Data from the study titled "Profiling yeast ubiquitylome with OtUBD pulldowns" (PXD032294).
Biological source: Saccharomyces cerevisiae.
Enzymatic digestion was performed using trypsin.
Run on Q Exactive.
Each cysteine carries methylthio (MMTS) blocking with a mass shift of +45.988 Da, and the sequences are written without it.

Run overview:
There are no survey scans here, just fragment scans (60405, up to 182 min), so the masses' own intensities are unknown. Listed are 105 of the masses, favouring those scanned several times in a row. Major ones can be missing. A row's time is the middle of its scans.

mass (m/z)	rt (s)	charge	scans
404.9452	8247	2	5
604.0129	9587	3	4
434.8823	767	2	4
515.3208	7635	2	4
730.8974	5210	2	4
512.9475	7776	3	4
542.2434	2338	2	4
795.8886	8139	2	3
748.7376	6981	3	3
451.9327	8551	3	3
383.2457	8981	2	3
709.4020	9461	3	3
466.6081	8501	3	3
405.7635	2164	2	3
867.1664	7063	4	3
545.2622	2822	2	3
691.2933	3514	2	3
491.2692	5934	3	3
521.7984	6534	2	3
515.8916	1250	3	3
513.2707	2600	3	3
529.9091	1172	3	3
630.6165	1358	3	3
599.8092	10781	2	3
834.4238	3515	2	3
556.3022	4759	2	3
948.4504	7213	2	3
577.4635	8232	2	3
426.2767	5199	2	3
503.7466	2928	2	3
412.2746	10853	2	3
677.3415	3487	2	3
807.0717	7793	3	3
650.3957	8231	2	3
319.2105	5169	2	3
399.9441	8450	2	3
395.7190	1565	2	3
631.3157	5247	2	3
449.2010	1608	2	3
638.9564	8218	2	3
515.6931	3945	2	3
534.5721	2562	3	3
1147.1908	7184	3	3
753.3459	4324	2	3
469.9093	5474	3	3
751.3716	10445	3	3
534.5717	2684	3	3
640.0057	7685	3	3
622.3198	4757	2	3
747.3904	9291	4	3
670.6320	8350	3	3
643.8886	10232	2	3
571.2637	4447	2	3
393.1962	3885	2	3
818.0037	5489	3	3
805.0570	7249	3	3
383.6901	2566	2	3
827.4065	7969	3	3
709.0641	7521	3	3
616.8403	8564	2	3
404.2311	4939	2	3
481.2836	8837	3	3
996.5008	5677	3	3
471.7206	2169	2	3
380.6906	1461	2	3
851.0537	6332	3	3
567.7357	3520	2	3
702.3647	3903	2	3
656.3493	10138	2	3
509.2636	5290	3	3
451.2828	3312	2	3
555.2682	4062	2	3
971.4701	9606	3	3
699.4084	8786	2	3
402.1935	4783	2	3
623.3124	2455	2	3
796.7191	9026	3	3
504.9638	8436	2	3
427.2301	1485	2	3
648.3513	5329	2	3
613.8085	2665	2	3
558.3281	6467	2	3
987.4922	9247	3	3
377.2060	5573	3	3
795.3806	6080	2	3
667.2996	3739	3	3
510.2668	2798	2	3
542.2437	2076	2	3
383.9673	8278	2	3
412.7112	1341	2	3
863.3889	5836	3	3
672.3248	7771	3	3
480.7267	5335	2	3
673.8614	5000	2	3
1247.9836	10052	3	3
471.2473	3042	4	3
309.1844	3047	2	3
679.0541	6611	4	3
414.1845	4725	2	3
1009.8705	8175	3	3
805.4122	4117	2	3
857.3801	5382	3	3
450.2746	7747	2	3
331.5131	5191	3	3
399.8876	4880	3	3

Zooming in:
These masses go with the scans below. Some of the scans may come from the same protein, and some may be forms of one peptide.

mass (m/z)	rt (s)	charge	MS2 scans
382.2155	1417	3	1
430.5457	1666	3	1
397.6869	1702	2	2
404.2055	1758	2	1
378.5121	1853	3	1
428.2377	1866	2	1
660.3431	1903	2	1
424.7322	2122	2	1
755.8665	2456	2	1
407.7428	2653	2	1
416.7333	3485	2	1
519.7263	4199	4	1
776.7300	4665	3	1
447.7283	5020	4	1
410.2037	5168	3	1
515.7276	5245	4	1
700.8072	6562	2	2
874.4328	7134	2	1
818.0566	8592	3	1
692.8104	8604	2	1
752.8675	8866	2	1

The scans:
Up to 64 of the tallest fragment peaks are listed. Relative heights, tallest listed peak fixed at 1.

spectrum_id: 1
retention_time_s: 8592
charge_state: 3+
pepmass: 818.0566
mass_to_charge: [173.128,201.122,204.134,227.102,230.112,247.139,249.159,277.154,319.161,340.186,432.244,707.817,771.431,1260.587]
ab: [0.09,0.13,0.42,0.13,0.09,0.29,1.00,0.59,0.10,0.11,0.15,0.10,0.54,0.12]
Sequences that fit:
1. YLLEDDEWKNDIM[Oxidation]PEILDGK, 90%
From: Nucleolar GTP-binding protein 1 (NOG1, Q02892)
Peaks accounted for:
y2+: 204.134
internal PE: 227.102
a2+: 249.159
b2+: 277.154
y3+: 319.161
internal PEI: 340.186
y4+: 432.244
y7+: 771.431

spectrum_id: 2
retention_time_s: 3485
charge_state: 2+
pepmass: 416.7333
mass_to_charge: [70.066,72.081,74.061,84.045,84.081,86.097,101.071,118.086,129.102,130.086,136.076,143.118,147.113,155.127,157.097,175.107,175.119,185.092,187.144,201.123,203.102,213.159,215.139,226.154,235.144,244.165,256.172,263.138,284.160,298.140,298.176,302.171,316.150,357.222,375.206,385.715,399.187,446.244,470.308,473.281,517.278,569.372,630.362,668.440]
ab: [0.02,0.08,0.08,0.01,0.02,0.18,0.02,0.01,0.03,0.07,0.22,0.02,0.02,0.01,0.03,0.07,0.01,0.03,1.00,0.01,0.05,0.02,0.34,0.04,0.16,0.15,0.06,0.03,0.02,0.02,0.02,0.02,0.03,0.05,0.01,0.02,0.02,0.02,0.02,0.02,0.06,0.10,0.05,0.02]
Sequences that fit:
1. TTLAAMPK, 99%
From: Ergosterol biosynthetic protein 28 (ERG28, P40030)
Peaks accounted for:
imm. P: 70.066
a1+: 74.061
imm. K-NH3: 84.081
imm. L/I: 86.097
y1-H2O+: 129.102
y1-NH3+: 130.086
y1+: 147.113
a2+: 175.107
b2-H2O+: 185.092
b2+: 203.102
y2-H2O+: 226.154
y2+: 244.165
b3-H2O+: 298.176
y3+: 375.206
y4+: 446.244
y5+: 517.278
y6+: 630.362

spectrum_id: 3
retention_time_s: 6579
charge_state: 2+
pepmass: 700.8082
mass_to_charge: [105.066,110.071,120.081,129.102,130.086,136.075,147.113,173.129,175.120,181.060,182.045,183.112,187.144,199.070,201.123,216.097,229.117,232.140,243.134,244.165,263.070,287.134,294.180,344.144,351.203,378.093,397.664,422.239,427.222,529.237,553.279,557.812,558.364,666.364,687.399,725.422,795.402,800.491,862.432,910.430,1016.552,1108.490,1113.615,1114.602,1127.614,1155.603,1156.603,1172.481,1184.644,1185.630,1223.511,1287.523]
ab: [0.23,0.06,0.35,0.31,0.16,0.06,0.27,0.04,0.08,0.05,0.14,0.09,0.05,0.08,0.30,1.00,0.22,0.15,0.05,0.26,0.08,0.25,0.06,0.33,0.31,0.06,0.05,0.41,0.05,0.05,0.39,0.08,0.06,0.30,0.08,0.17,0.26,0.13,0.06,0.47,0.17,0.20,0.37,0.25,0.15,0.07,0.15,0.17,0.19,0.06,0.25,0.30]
Sequences that fit:
1. IDDM[Oxidation]DELMAGFK, 99%
From: Asparagine--tRNA ligase, cytoplasmic (DED81, P38707)
Peaks accounted for:
imm. F: 120.081
y1-H2O+: 129.102
y1-NH3+: 130.086
y1+: 147.113
a2+: 201.123
b2+: 229.117
internal EL: 243.134
internal DM[Oxidation]: 263.070
y2+: 294.180
b3+: 344.144
y3+: 351.203
internal DDM[Oxidation]: 378.093
y4+: 422.239
y9++: 529.237
y5+: 553.279
y6+: 666.364
y7+: 795.402
y8+: 910.430
y10-CH4SO+: 1108.490
y10+: 1172.481
y11+: 1287.523

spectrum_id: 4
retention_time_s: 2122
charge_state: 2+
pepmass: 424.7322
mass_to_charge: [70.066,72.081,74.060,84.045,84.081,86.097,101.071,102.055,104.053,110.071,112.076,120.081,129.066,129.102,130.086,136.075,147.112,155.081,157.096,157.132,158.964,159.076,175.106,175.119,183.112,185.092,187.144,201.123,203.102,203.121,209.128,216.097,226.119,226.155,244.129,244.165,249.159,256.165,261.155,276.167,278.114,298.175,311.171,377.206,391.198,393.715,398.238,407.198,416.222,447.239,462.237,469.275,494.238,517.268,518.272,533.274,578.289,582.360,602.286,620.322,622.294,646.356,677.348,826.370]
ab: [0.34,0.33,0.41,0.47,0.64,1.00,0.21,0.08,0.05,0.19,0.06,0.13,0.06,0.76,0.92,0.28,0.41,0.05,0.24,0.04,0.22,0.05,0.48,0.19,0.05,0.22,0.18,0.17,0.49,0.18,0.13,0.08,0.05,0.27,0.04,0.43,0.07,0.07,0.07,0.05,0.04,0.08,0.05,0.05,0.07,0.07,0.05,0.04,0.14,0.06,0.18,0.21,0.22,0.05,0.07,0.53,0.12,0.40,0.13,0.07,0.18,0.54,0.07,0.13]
Against scan 2, the neutral mass is about 16.00 Da heavier. The peaks in common include scan 2's b2+, y1+ and y2+. Moved by the same mass: scan 2's y3+ to 391.198, y4+ to 462.237, y5+ to 533.274, y6+ to 646.356.
Sequences that fit:
1. TTLAAM[Oxidation]PK, 99%
From: Ergosterol biosynthetic protein 28 (ERG28, P40030)
Peaks accounted for:
imm. P: 70.066
a1+: 74.060
imm. K-NH3: 84.081
imm. L/I: 86.097
imm. M: 104.053
y1-H2O+: 129.102
y1-NH3+: 130.086
y1+: 147.112
a2+: 175.106
b2-H2O+: 185.092
b2+: 203.102
y2-H2O+: 226.155
y2+: 244.165
internal LAA: 256.165
b3-H2O+: 298.175
y3+: 391.198
y4-CH4SO+: 398.238
y4+: 462.237
y5-CH4SO+: 469.275
y5+: 533.274
y6-CH4SO+: 582.360
y6+: 646.356

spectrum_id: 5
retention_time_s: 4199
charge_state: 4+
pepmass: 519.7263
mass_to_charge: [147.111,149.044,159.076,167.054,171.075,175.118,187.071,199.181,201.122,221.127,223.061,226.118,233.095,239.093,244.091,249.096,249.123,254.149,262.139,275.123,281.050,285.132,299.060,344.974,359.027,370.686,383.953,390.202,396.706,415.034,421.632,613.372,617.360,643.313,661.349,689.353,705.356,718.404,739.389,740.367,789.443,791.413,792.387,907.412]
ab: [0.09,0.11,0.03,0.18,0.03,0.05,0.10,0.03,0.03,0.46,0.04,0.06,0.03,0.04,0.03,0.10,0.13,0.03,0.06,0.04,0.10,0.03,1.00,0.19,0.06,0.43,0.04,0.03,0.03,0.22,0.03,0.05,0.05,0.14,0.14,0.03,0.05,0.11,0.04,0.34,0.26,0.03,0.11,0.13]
Sequences that fit:
1. MEEHM[Oxidation]STLGHDMSALQDK, 60%
2. M[Oxidation]EEHMSTLGHDMSALQDK, 30%
The doubt is over which residue is modified.
From: Nucleolar GTP-binding protein 1 (NOG1, Q02892)
Fragments explained for the first candidate:
y1+: 147.111
a2+: 233.095
y2+: 262.139
y3+: 390.202
y7++: 396.706
y6+: 661.349
y7+: 792.387
y8+: 907.412

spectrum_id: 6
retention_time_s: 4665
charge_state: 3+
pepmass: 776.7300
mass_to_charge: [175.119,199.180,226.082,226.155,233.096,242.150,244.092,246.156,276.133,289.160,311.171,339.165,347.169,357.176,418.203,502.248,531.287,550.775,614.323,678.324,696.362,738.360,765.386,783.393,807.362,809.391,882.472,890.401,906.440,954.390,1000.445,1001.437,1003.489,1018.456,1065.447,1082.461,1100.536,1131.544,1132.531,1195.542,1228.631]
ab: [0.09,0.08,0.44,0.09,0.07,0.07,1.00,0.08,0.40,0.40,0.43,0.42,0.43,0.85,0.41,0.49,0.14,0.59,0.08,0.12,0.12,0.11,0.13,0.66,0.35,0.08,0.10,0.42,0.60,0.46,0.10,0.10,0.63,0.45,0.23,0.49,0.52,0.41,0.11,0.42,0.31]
Sequences that fit:
1. FQAVPKPTSNASPPPASSGFNAR, 90%
From: Protein BUR2 (BUR2, Q05949)
Peaks accounted for:
y1+: 175.119
y2+: 246.156
b2+: 276.133
b3+: 347.169
y10++: 502.248
y11++: 550.775
y14-NH3++: 678.324
y7+: 738.360
y8+: 809.391
y9+: 906.440
y10+: 1003.489
y11+: 1100.536
b12+: 1228.631

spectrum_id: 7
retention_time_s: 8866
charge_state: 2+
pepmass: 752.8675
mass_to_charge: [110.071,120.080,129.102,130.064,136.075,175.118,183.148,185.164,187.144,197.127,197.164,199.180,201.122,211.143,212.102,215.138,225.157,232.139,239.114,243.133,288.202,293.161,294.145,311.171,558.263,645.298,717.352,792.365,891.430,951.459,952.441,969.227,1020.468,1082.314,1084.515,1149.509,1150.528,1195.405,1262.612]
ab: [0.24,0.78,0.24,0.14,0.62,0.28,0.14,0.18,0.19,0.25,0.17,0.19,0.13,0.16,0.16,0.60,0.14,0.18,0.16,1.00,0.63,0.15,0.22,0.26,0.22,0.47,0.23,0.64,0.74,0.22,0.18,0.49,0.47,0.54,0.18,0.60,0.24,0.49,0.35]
Sequences that fit:
1. ELIEEVFSGYYR, 99%
From: Protein BUR2 (BUR2, Q05949)
Peaks accounted for:
imm. F: 120.080
imm. Y: 136.075
y1+: 175.118
a2+: 215.138
b2+: 243.133
y4+: 558.263
y5+: 645.298
y6+: 792.365
y7+: 891.430
y8+: 1020.468
y9+: 1149.509
y10+: 1262.612

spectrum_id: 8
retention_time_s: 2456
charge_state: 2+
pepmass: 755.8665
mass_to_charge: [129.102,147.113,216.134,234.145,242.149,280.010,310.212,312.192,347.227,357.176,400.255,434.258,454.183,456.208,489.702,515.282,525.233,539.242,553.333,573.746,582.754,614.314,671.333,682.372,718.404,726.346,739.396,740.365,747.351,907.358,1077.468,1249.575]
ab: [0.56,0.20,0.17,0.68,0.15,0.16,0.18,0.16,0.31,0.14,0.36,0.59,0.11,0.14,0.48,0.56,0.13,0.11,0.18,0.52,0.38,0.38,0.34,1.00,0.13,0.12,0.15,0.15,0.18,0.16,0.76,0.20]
Sequences that fit:
1. [Gln->pyro-Glu]-QGESDRHNAVSLSK, 98%
From: Nucleolar GTP-binding protein 1 (NOG1, Q02892)
Peaks accounted for:
y1-H2O+: 129.102
y1+: 147.113
y2-H2O+: 216.134
y2+: 234.145
y3+: 347.227
y4+: 434.258
b8++: 454.183
b9++: 489.702
b10++: 539.242
b11-H2O++: 573.746
b11++: 582.754
y7+: 718.404
prec-NH3++: 747.351
b8+: 907.358
b10+: 1077.468

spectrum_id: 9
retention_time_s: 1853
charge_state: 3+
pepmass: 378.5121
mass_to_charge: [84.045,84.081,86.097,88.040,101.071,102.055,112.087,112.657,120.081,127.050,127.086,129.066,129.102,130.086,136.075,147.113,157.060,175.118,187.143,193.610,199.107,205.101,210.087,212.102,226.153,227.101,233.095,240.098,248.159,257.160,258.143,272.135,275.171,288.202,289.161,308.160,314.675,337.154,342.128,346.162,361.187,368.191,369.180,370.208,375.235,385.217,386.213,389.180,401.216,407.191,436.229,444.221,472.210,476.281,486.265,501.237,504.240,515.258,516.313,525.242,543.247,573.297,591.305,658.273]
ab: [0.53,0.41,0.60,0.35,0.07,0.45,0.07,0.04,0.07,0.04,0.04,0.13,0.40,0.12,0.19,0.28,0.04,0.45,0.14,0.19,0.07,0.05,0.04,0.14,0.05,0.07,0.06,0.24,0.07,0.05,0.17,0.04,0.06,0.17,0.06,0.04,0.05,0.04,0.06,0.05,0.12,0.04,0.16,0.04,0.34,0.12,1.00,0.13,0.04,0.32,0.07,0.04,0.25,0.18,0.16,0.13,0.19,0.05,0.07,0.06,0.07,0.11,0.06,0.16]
Sequences that fit:
1. KYDPEDPNR, 99%
From: Nucleolar GTP-binding protein 1 (NOG1, Q02892)
Peaks accounted for:
imm. E-H2O: 84.045
imm. K-NH3: 84.081
imm. D: 88.040
imm. E: 102.055
imm. R-NH3: 112.087
imm. Y: 136.075
y1+: 175.118
y3++: 193.610
y2-NH3+: 272.135
y2+: 289.161
internal DPE: 342.128
y3+: 386.213
b3-H2O+: 389.180
b3+: 407.191
y4+: 501.237
b4+: 504.240
Probable co-eluting peptide: ERGEADTSLR/3 at m/z 378.52, with y2+ 288.202, y3+ 375.235, b4+ 472.210, y4+ 476.281, b5+ 543.247, y5+ 591.305, b6+ 658.273

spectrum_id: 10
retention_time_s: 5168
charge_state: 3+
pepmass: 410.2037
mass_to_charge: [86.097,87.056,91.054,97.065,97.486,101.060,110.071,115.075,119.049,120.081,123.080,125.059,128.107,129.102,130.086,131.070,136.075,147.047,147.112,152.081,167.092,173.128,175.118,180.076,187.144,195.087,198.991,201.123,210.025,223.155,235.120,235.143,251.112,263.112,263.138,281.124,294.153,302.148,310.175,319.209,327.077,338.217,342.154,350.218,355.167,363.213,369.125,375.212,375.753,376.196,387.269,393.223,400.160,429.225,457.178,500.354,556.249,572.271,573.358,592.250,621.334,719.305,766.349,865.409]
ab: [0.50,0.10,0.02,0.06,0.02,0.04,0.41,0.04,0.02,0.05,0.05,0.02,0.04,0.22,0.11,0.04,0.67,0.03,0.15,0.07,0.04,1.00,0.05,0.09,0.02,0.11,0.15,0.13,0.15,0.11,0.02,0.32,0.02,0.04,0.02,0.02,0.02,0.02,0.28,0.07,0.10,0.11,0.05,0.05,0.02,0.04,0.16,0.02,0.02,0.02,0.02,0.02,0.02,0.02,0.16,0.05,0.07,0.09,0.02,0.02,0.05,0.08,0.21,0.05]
Sequences that fit:
1. SLYVGHFDYK, 99%
From: Nucleolar GTP-binding protein 1 (NOG1, Q02892)
Peaks accounted for:
imm. L/I: 86.097
imm. H: 110.071
imm. F: 120.081
y1-H2O+: 129.102
y1-NH3+: 130.086
imm. Y: 136.075
y1+: 147.112
internal GH-CO: 167.092
a2+: 173.128
internal GH: 195.087
b2+: 201.123
internal YV-CO: 235.143
internal YV: 263.138
internal VGH: 294.153
y2+: 310.175
internal GHF: 342.154
y5++: 355.167
internal HFD: 400.160
internal GHFD: 457.178
y4+: 572.271
y6+: 766.349

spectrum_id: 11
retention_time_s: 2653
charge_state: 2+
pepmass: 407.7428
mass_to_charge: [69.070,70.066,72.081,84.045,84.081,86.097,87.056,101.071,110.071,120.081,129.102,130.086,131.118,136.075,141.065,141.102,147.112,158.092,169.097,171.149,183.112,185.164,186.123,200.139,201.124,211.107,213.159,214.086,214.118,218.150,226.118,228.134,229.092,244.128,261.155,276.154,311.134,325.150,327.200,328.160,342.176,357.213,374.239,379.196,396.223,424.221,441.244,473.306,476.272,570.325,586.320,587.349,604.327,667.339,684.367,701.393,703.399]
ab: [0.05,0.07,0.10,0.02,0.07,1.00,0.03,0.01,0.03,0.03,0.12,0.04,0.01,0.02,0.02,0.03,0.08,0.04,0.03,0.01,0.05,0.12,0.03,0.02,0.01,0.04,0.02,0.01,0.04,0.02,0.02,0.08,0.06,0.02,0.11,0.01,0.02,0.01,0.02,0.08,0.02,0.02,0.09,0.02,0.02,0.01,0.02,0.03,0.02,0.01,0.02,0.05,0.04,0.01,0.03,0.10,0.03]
Sequences that fit:
1. INNVLNK, 99%
From: Nucleolar GTP-binding protein 1 (NOG1, Q02892)
Peaks accounted for:
imm. V: 72.081
imm. K-NH3: 84.081
imm. L/I: 86.097
imm. N: 87.056
y1-H2O+: 129.102
y1-NH3+: 130.086
y1+: 147.112
internal VL-CO: 185.164
internal NV-CO: 186.123
a2+: 200.139
b2-NH3+: 211.107
internal VL: 213.159
internal NV: 214.118
b2+: 228.134
internal NN: 229.092
y2-NH3+: 244.128
y2+: 261.155
b3-NH3+: 325.150
internal NVL: 327.200
internal NNV: 328.160
b3+: 342.176
y3-NH3+: 357.213
y3+: 374.239
b4-NH3+: 424.221
b4+: 441.244
y4+: 473.306
y5-NH3+: 570.325
y5+: 587.349
y6-NH3+: 684.367
y6+: 701.393

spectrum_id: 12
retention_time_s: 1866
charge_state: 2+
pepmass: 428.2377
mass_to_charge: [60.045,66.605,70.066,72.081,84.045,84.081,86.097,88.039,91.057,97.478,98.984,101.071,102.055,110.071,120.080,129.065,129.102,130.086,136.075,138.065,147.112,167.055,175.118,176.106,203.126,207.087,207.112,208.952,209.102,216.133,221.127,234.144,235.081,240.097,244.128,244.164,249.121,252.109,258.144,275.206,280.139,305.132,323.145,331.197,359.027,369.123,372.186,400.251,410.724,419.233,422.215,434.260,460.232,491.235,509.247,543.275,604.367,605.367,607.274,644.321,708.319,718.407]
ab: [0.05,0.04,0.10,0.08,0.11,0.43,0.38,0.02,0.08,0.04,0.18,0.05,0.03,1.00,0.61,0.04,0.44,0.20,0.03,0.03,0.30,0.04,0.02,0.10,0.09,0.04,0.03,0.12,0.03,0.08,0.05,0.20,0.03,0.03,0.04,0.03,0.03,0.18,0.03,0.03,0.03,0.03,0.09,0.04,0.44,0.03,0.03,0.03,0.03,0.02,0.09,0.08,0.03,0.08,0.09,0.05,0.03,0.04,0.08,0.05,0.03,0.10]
Relative to scan 8, the neutral mass is about 655.26 Da lighter. Recurring here: scan 8's y1+, y2+, y4+ and y7+. Moved by the same mass: scan 8's b8+ to 252.109 (b2+ here), b10+ to 422.215 (b4+ here).
Sequences that fit:
1. HNAVSLSK, 99%
From: Nucleolar GTP-binding protein 1 (NOG1, Q02892)
Peaks accounted for:
imm. S: 60.045
imm. V: 72.081
imm. K-NH3: 84.081
imm. L/I: 86.097
imm. H: 110.071
y1-H2O+: 129.102
y1-NH3+: 130.086
y1+: 147.112
y2-H2O+: 216.133
y2+: 234.144
b2-NH3+: 235.081
b2+: 252.109
internal AVS: 258.144
b3-H2O+: 305.132
b3+: 323.145
internal NAVS: 372.186
prec-H2O++: 419.233
b4+: 422.215
y4+: 434.260
b5-H2O+: 491.235
b5+: 509.247
y6+: 604.367
y7+: 718.407

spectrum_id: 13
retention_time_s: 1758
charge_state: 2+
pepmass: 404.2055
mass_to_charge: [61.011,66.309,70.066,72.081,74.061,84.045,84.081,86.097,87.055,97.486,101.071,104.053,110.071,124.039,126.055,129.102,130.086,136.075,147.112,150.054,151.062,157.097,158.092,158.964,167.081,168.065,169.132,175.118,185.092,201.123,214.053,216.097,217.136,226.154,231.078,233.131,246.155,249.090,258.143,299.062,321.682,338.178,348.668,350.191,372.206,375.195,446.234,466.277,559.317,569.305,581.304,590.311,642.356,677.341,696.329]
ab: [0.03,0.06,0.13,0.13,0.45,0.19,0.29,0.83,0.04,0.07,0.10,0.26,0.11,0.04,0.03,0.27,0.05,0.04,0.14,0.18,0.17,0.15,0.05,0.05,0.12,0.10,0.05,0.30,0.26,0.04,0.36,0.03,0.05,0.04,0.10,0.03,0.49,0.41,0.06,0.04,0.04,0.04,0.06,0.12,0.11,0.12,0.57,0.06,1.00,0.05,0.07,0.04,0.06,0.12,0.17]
Sequences that fit:
1. TM[Oxidation]IAEAR, 99%
From: Nucleolar GTP-binding protein 1 (NOG1, Q02892)
Peaks accounted for:
a1+: 74.061
imm. E-H2O: 84.045
imm. L/I: 86.097
imm. M: 104.053
y1-NH3+: 158.092
y1+: 175.118
b2-CH4SO+: 185.092
b2-H2O+: 231.078
y2+: 246.155
b2+: 249.090
prec-CH4SO++: 372.206
y3+: 375.195
y4+: 446.234
y5+: 559.317
y6-CH4SO+: 642.356

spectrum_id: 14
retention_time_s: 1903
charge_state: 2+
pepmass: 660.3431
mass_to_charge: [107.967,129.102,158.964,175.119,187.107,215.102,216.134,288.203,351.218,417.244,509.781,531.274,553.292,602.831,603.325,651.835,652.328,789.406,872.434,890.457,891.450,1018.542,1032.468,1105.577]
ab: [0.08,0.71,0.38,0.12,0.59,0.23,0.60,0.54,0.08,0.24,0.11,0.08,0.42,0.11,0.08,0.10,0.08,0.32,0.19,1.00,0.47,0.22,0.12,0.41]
Sequences that fit:
1. DVSKTEKDEIR, 99%
From: Protein YOP1 (YOP1, Q12402)
Peaks accounted for:
y1+: 175.119
a2+: 187.107
b2+: 215.102
internal SK: 216.134
y2+: 288.203
y3+: 417.244
y8++: 509.781
b5+: 531.274
y9++: 553.292
y10++: 602.831
prec-NH3++: 651.835
y6+: 789.406
y7-H2O+: 872.434
y7+: 890.457
y8+: 1018.542
b9+: 1032.468
y9+: 1105.577

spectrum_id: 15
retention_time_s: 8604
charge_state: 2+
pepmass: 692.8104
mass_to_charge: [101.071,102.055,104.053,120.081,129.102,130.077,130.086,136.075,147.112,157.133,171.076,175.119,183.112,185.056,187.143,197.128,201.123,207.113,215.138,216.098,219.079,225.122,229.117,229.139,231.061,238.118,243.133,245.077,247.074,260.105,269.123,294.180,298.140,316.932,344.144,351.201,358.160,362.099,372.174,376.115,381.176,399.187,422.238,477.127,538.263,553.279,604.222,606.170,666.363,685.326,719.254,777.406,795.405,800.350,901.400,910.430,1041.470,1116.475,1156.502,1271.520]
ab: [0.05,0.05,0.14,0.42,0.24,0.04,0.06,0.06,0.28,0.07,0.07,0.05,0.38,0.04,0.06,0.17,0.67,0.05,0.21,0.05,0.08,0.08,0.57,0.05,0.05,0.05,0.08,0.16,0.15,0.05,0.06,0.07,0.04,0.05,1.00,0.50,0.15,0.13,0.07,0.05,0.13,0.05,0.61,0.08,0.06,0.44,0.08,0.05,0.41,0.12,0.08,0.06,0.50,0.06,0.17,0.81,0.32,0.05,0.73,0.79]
Compared with scan 3, this peptide measures about 16.00 Da lighter. Shared peaks include that scan's y1+, y2+, y3+, y4+, y5+, y6+, y7+ and y8+. Moved by the same mass: that scan's y10+ to 1156.502, y11+ to 1271.520.
Sequences that fit:
1. IDDMDELMAGFK, 99%
From: Asparagine--tRNA ligase, cytoplasmic (DED81, P38707)
Peaks accounted for:
imm. E: 102.055
imm. M: 104.053
imm. F: 120.081
y1-H2O+: 129.102
y1-NH3+: 130.086
y1+: 147.112
a2+: 201.123
internal EL-CO: 215.138
internal DM-CO: 219.079
internal EL-H2O: 225.122
b2+: 229.117
internal DD: 231.061
internal EL: 243.133
internal DE: 245.077
internal DM: 247.074
internal MAG: 260.105
y2+: 294.180
b3+: 344.144
y3+: 351.201
internal DEL: 358.160
internal DDM: 362.099
internal MDE: 376.115
y4+: 422.238
internal DDMD: 477.127
y5+: 553.279
y6+: 666.363
b6+: 719.254
y7+: 795.405
y8+: 910.430
y9+: 1041.470
y10+: 1156.502
y11+: 1271.520

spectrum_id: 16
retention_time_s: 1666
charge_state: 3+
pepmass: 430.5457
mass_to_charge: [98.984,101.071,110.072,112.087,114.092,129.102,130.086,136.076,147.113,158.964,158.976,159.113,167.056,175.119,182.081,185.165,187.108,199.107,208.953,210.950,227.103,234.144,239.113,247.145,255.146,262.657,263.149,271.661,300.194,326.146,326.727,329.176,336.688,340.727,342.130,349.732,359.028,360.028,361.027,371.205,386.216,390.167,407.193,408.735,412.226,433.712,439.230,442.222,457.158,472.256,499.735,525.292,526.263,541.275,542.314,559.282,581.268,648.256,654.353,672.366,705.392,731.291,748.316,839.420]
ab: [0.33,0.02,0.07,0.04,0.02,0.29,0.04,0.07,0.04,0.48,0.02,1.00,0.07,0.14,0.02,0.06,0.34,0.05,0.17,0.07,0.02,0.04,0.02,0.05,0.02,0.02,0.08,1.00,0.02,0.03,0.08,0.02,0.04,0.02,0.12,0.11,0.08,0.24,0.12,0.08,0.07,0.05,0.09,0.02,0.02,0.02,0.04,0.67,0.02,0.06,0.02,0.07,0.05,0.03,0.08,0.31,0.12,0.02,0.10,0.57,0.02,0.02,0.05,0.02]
Against scan 9, the neutral mass is about 156.10 Da heavier. The peaks in common include scan 9's b3+ and y1+. Shifted by that mass, divided by the ion's charge: that scan's y3+ to 542.314 (y4+ here), y3++ to 271.661 (y4++ here).
Sequences that fit:
1. KYDPEDPNRR, 99%
From: Nucleolar GTP-binding protein 1 (NOG1, Q02892)
Peaks accounted for:
imm. R-NH3: 112.087
imm. Y: 136.076
y1+: 175.119
y4-NH3++: 263.149
y4++: 271.661
y5++: 329.176
internal DPE: 342.130
b3-NH3+: 390.167
b3+: 407.193
y7-NH3++: 433.712
y7++: 442.222
internal DPED: 457.158
y8++: 499.735
y4-NH3+: 525.292
y4+: 542.314
y9++: 581.268
b6-NH3+: 731.291
b6+: 748.316

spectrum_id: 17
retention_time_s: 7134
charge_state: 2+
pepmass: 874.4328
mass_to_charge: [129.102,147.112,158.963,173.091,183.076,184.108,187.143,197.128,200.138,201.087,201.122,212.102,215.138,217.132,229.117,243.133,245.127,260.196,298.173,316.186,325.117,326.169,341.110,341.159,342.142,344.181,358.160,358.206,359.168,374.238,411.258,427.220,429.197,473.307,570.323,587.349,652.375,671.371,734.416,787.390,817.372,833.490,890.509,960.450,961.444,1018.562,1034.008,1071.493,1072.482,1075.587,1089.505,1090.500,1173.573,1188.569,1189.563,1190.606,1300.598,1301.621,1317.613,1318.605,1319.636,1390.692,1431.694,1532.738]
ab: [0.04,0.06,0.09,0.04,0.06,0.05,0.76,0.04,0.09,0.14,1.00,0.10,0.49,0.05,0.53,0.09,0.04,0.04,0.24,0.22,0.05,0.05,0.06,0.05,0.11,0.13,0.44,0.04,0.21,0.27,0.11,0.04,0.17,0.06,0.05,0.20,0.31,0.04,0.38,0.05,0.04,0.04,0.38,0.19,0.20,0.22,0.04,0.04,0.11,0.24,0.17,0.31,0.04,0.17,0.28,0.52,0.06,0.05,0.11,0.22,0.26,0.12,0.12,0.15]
Sequences that fit:
1. DIEAEN[Deamidated]GGAGVFNVNLK, 99%
From: Nucleolar GTP-binding protein 1 (NOG1, Q02892)
Peaks accounted for:
y1-H2O+: 129.102
y1+: 147.112
internal EA-CO: 173.091
internal EA-H2O: 183.076
internal EA: 201.087
a2+: 201.122
internal IE-CO: 215.138
b2+: 229.117
internal IE: 243.133
y2+: 260.196
b3+: 358.160
y3+: 374.238
b4+: 429.197
y4+: 473.307
y5-NH3+: 570.323
y5+: 587.349
y6+: 734.416
y7+: 833.490
y8+: 890.509
y10+: 1018.562
y11+: 1075.587
y12-NH3+: 1173.573
y12+: 1190.606
y14+: 1390.692

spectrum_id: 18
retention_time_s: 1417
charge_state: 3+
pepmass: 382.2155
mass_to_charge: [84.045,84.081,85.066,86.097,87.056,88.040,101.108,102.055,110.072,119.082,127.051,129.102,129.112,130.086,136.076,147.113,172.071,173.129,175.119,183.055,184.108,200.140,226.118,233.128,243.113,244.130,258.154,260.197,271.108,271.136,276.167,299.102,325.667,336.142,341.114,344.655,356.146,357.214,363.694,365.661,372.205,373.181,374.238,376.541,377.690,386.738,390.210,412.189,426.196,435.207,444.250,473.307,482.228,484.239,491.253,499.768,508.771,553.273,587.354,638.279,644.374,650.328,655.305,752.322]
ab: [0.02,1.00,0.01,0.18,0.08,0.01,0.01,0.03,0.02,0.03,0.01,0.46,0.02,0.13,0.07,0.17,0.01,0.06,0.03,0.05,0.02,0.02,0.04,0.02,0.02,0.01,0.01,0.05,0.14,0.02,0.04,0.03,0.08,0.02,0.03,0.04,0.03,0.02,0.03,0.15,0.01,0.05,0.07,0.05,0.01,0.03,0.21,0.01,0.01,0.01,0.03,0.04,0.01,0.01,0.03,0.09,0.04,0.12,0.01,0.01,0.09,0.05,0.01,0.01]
Sequences that fit:
1. KEDKGNVNLK, 99%
From: GTP-binding protein YPT1 (YPT1, P01123)
Peaks accounted for:
imm. E-H2O: 84.045
imm. K-NH3: 84.081
imm. L/I: 86.097
imm. N: 87.056
imm. D: 88.040
a1+: 101.108
imm. E: 102.055
y1-H2O+: 129.102
y1-NH3+: 130.086
y1+: 147.113
y2+: 260.197
b5-NH3++: 271.136
b3-NH3+: 356.146
y3-NH3+: 357.214
y3+: 374.238
prec-NH3+++: 376.541
b7-NH3++: 377.690
y7++: 386.738
y8++: 444.250
y4+: 473.307
b4-NH3+: 484.239
b9-NH3++: 491.253
b9++: 499.768
y9++: 508.771
y5+: 587.354
y6+: 644.374
b6-NH3+: 655.305

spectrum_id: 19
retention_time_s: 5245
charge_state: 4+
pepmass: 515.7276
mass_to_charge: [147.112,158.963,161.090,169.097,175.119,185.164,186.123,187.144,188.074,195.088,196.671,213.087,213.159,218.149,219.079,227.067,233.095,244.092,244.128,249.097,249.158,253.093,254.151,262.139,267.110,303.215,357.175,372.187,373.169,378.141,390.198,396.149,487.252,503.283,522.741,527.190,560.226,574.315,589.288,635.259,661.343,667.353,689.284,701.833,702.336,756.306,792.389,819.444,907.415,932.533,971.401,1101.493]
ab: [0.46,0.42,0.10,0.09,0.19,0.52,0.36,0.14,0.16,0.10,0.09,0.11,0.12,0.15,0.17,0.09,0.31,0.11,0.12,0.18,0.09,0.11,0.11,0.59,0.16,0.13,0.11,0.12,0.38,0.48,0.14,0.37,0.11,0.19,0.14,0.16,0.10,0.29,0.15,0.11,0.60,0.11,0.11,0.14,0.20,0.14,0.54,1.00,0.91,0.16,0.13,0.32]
Sequences that fit:
1. MEEHMSTLGHDMSALQDK, 99%
From: Nucleolar GTP-binding protein 1 (NOG1, Q02892)
Peaks accounted for:
y1+: 147.112
internal GH: 195.088
internal MS: 219.079
a2+: 233.095
internal QD: 244.092
y2-H2O+: 244.128
internal EH-H2O: 249.097
internal HD: 253.093
y2+: 262.139
internal EH: 267.110
internal LQD: 357.175
y3-H2O+: 372.187
y3-NH3+: 373.169
internal EEH-H2O: 378.141
y3+: 390.198
internal EEH: 396.149
y4+: 503.283
y9++: 522.741
b4+: 527.190
y5+: 574.315
y6+: 661.343
y13++: 701.833
y13++ M+1: 702.336
y7+: 792.389
y8+: 907.415
y10+: 1101.493

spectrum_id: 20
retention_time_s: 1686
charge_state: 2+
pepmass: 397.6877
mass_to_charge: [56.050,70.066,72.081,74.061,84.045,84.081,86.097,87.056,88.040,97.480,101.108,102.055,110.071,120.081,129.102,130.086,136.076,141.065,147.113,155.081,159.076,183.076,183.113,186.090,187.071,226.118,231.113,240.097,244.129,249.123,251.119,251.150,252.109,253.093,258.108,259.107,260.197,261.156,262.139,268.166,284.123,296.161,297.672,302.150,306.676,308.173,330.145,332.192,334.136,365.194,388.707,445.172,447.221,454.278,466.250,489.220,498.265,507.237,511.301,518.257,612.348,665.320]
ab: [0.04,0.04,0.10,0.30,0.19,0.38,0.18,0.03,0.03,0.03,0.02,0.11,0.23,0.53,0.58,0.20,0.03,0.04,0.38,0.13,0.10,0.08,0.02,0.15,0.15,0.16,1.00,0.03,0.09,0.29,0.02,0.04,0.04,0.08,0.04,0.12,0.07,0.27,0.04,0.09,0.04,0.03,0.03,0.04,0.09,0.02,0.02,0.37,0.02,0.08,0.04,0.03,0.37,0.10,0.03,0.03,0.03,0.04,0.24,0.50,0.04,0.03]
Sequences that fit:
1. EFADANK, 99%
From: GTP-binding protein YPT1 (YPT1, P01123)
Peaks accounted for:
imm. E-H2O: 84.045
imm. K-NH3: 84.081
imm. N: 87.056
imm. D: 88.040
imm. K: 101.108
a1+: 102.055
imm. F: 120.081
y1-H2O+: 129.102
y1-NH3+: 130.086
y1+: 147.113
y2-NH3+: 244.129
a2+: 249.123
y5-NH3++: 251.119
internal ADA: 258.108
b2-H2O+: 259.107
y2+: 261.156
b3-H2O+: 330.145
y3+: 332.192
internal FAD: 334.136
b4-H2O+: 445.172
y4+: 447.221
y5+: 518.257
y6+: 665.320

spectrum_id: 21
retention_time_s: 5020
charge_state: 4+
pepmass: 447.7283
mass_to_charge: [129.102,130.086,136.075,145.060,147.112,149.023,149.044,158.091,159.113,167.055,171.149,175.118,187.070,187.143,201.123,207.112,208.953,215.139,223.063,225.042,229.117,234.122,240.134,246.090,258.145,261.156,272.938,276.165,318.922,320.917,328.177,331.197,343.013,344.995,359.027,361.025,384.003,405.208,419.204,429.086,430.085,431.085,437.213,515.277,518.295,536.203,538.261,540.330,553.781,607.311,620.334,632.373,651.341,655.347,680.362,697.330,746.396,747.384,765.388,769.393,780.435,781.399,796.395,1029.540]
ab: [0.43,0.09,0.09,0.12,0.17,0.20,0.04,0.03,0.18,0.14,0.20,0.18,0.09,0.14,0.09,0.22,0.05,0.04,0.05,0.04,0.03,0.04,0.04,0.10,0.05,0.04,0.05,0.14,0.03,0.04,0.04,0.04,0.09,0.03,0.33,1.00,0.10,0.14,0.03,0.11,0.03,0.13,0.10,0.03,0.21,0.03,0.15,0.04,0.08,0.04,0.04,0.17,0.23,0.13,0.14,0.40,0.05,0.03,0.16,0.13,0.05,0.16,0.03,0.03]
Sequences that fit:
1. SGEVKEEFLNHIETR, 99%
From: Protein BUR2 (BUR2, Q05949)
Peaks accounted for:
b2+: 145.060
y1-NH3+: 158.091
y1+: 175.118
y2+: 276.165
y5++: 328.177
y3+: 405.208
y8++: 515.277
y4+: 518.295
y5+: 655.347
y6+: 769.393
y8+: 1029.540
Probable co-eluting peptide: MNLTFDR/2 at m/z 448.72, with b2+ 246.090, y3+ 437.213, y4+ 538.261, y5+ 651.341, y6+ 765.388

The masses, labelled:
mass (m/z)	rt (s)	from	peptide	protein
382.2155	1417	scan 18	KEDKGNVNLK	YPT1
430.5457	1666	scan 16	KYDPEDPNRR	NOG1
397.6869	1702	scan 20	EFADANK	YPT1
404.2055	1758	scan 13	TM[Oxidation]IAEAR	NOG1
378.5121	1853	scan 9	KYDPEDPNR	NOG1
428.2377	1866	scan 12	HNAVSLSK	NOG1
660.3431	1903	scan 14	DVSKTEKDEIR	YOP1
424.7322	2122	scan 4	TTLAAM[Oxidation]PK	ERG28
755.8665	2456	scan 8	[Gln->pyro-Glu]-QGESDRHNAVSLSK	NOG1
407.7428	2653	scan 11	INNVLNK	NOG1
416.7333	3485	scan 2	TTLAAMPK	ERG28
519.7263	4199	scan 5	MEEHM[Oxidation]STLGHDMSALQDK (site uncertain)	NOG1
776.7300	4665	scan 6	FQAVPKPTSNASPPPASSGFNAR	BUR2
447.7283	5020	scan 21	SGEVKEEFLNHIETR	BUR2
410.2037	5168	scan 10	SLYVGHFDYK	NOG1
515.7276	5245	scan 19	MEEHMSTLGHDMSALQDK	NOG1
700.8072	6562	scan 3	IDDM[Oxidation]DELMAGFK	DED81
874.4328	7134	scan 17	DIEAEN[Deamidated]GGAGVFNVNLK	NOG1
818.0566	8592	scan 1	YLLEDDEWKNDIM[Oxidation]PEILDGK	NOG1
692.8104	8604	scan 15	IDDMDELMAGFK	DED81
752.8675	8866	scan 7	ELIEEVFSGYYR	BUR2

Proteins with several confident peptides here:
- Scans 1, 5, 8, 9, 10, 11, 12, 13, 16, 17 and 19: 10 peptides of Nucleolar GTP-binding protein 1 (NOG1, Q02892). These scans cover residues 203-212, 354-360, 387-396, 401-417, 420-439, 502-508, 531-548 and 619-632 of its 647 residues.
- Scans 6, 7 and 21: 3 peptides of Protein BUR2 (BUR2, Q05949). These scans cover residues 13-35, 196-207 and 350-364 of its 395 residues.
- Scans 18 and 20: 2 peptides of GTP-binding protein YPT1 (YPT1, P01123). These scans cover residues 138-144 and 185-194 of its 206 residues.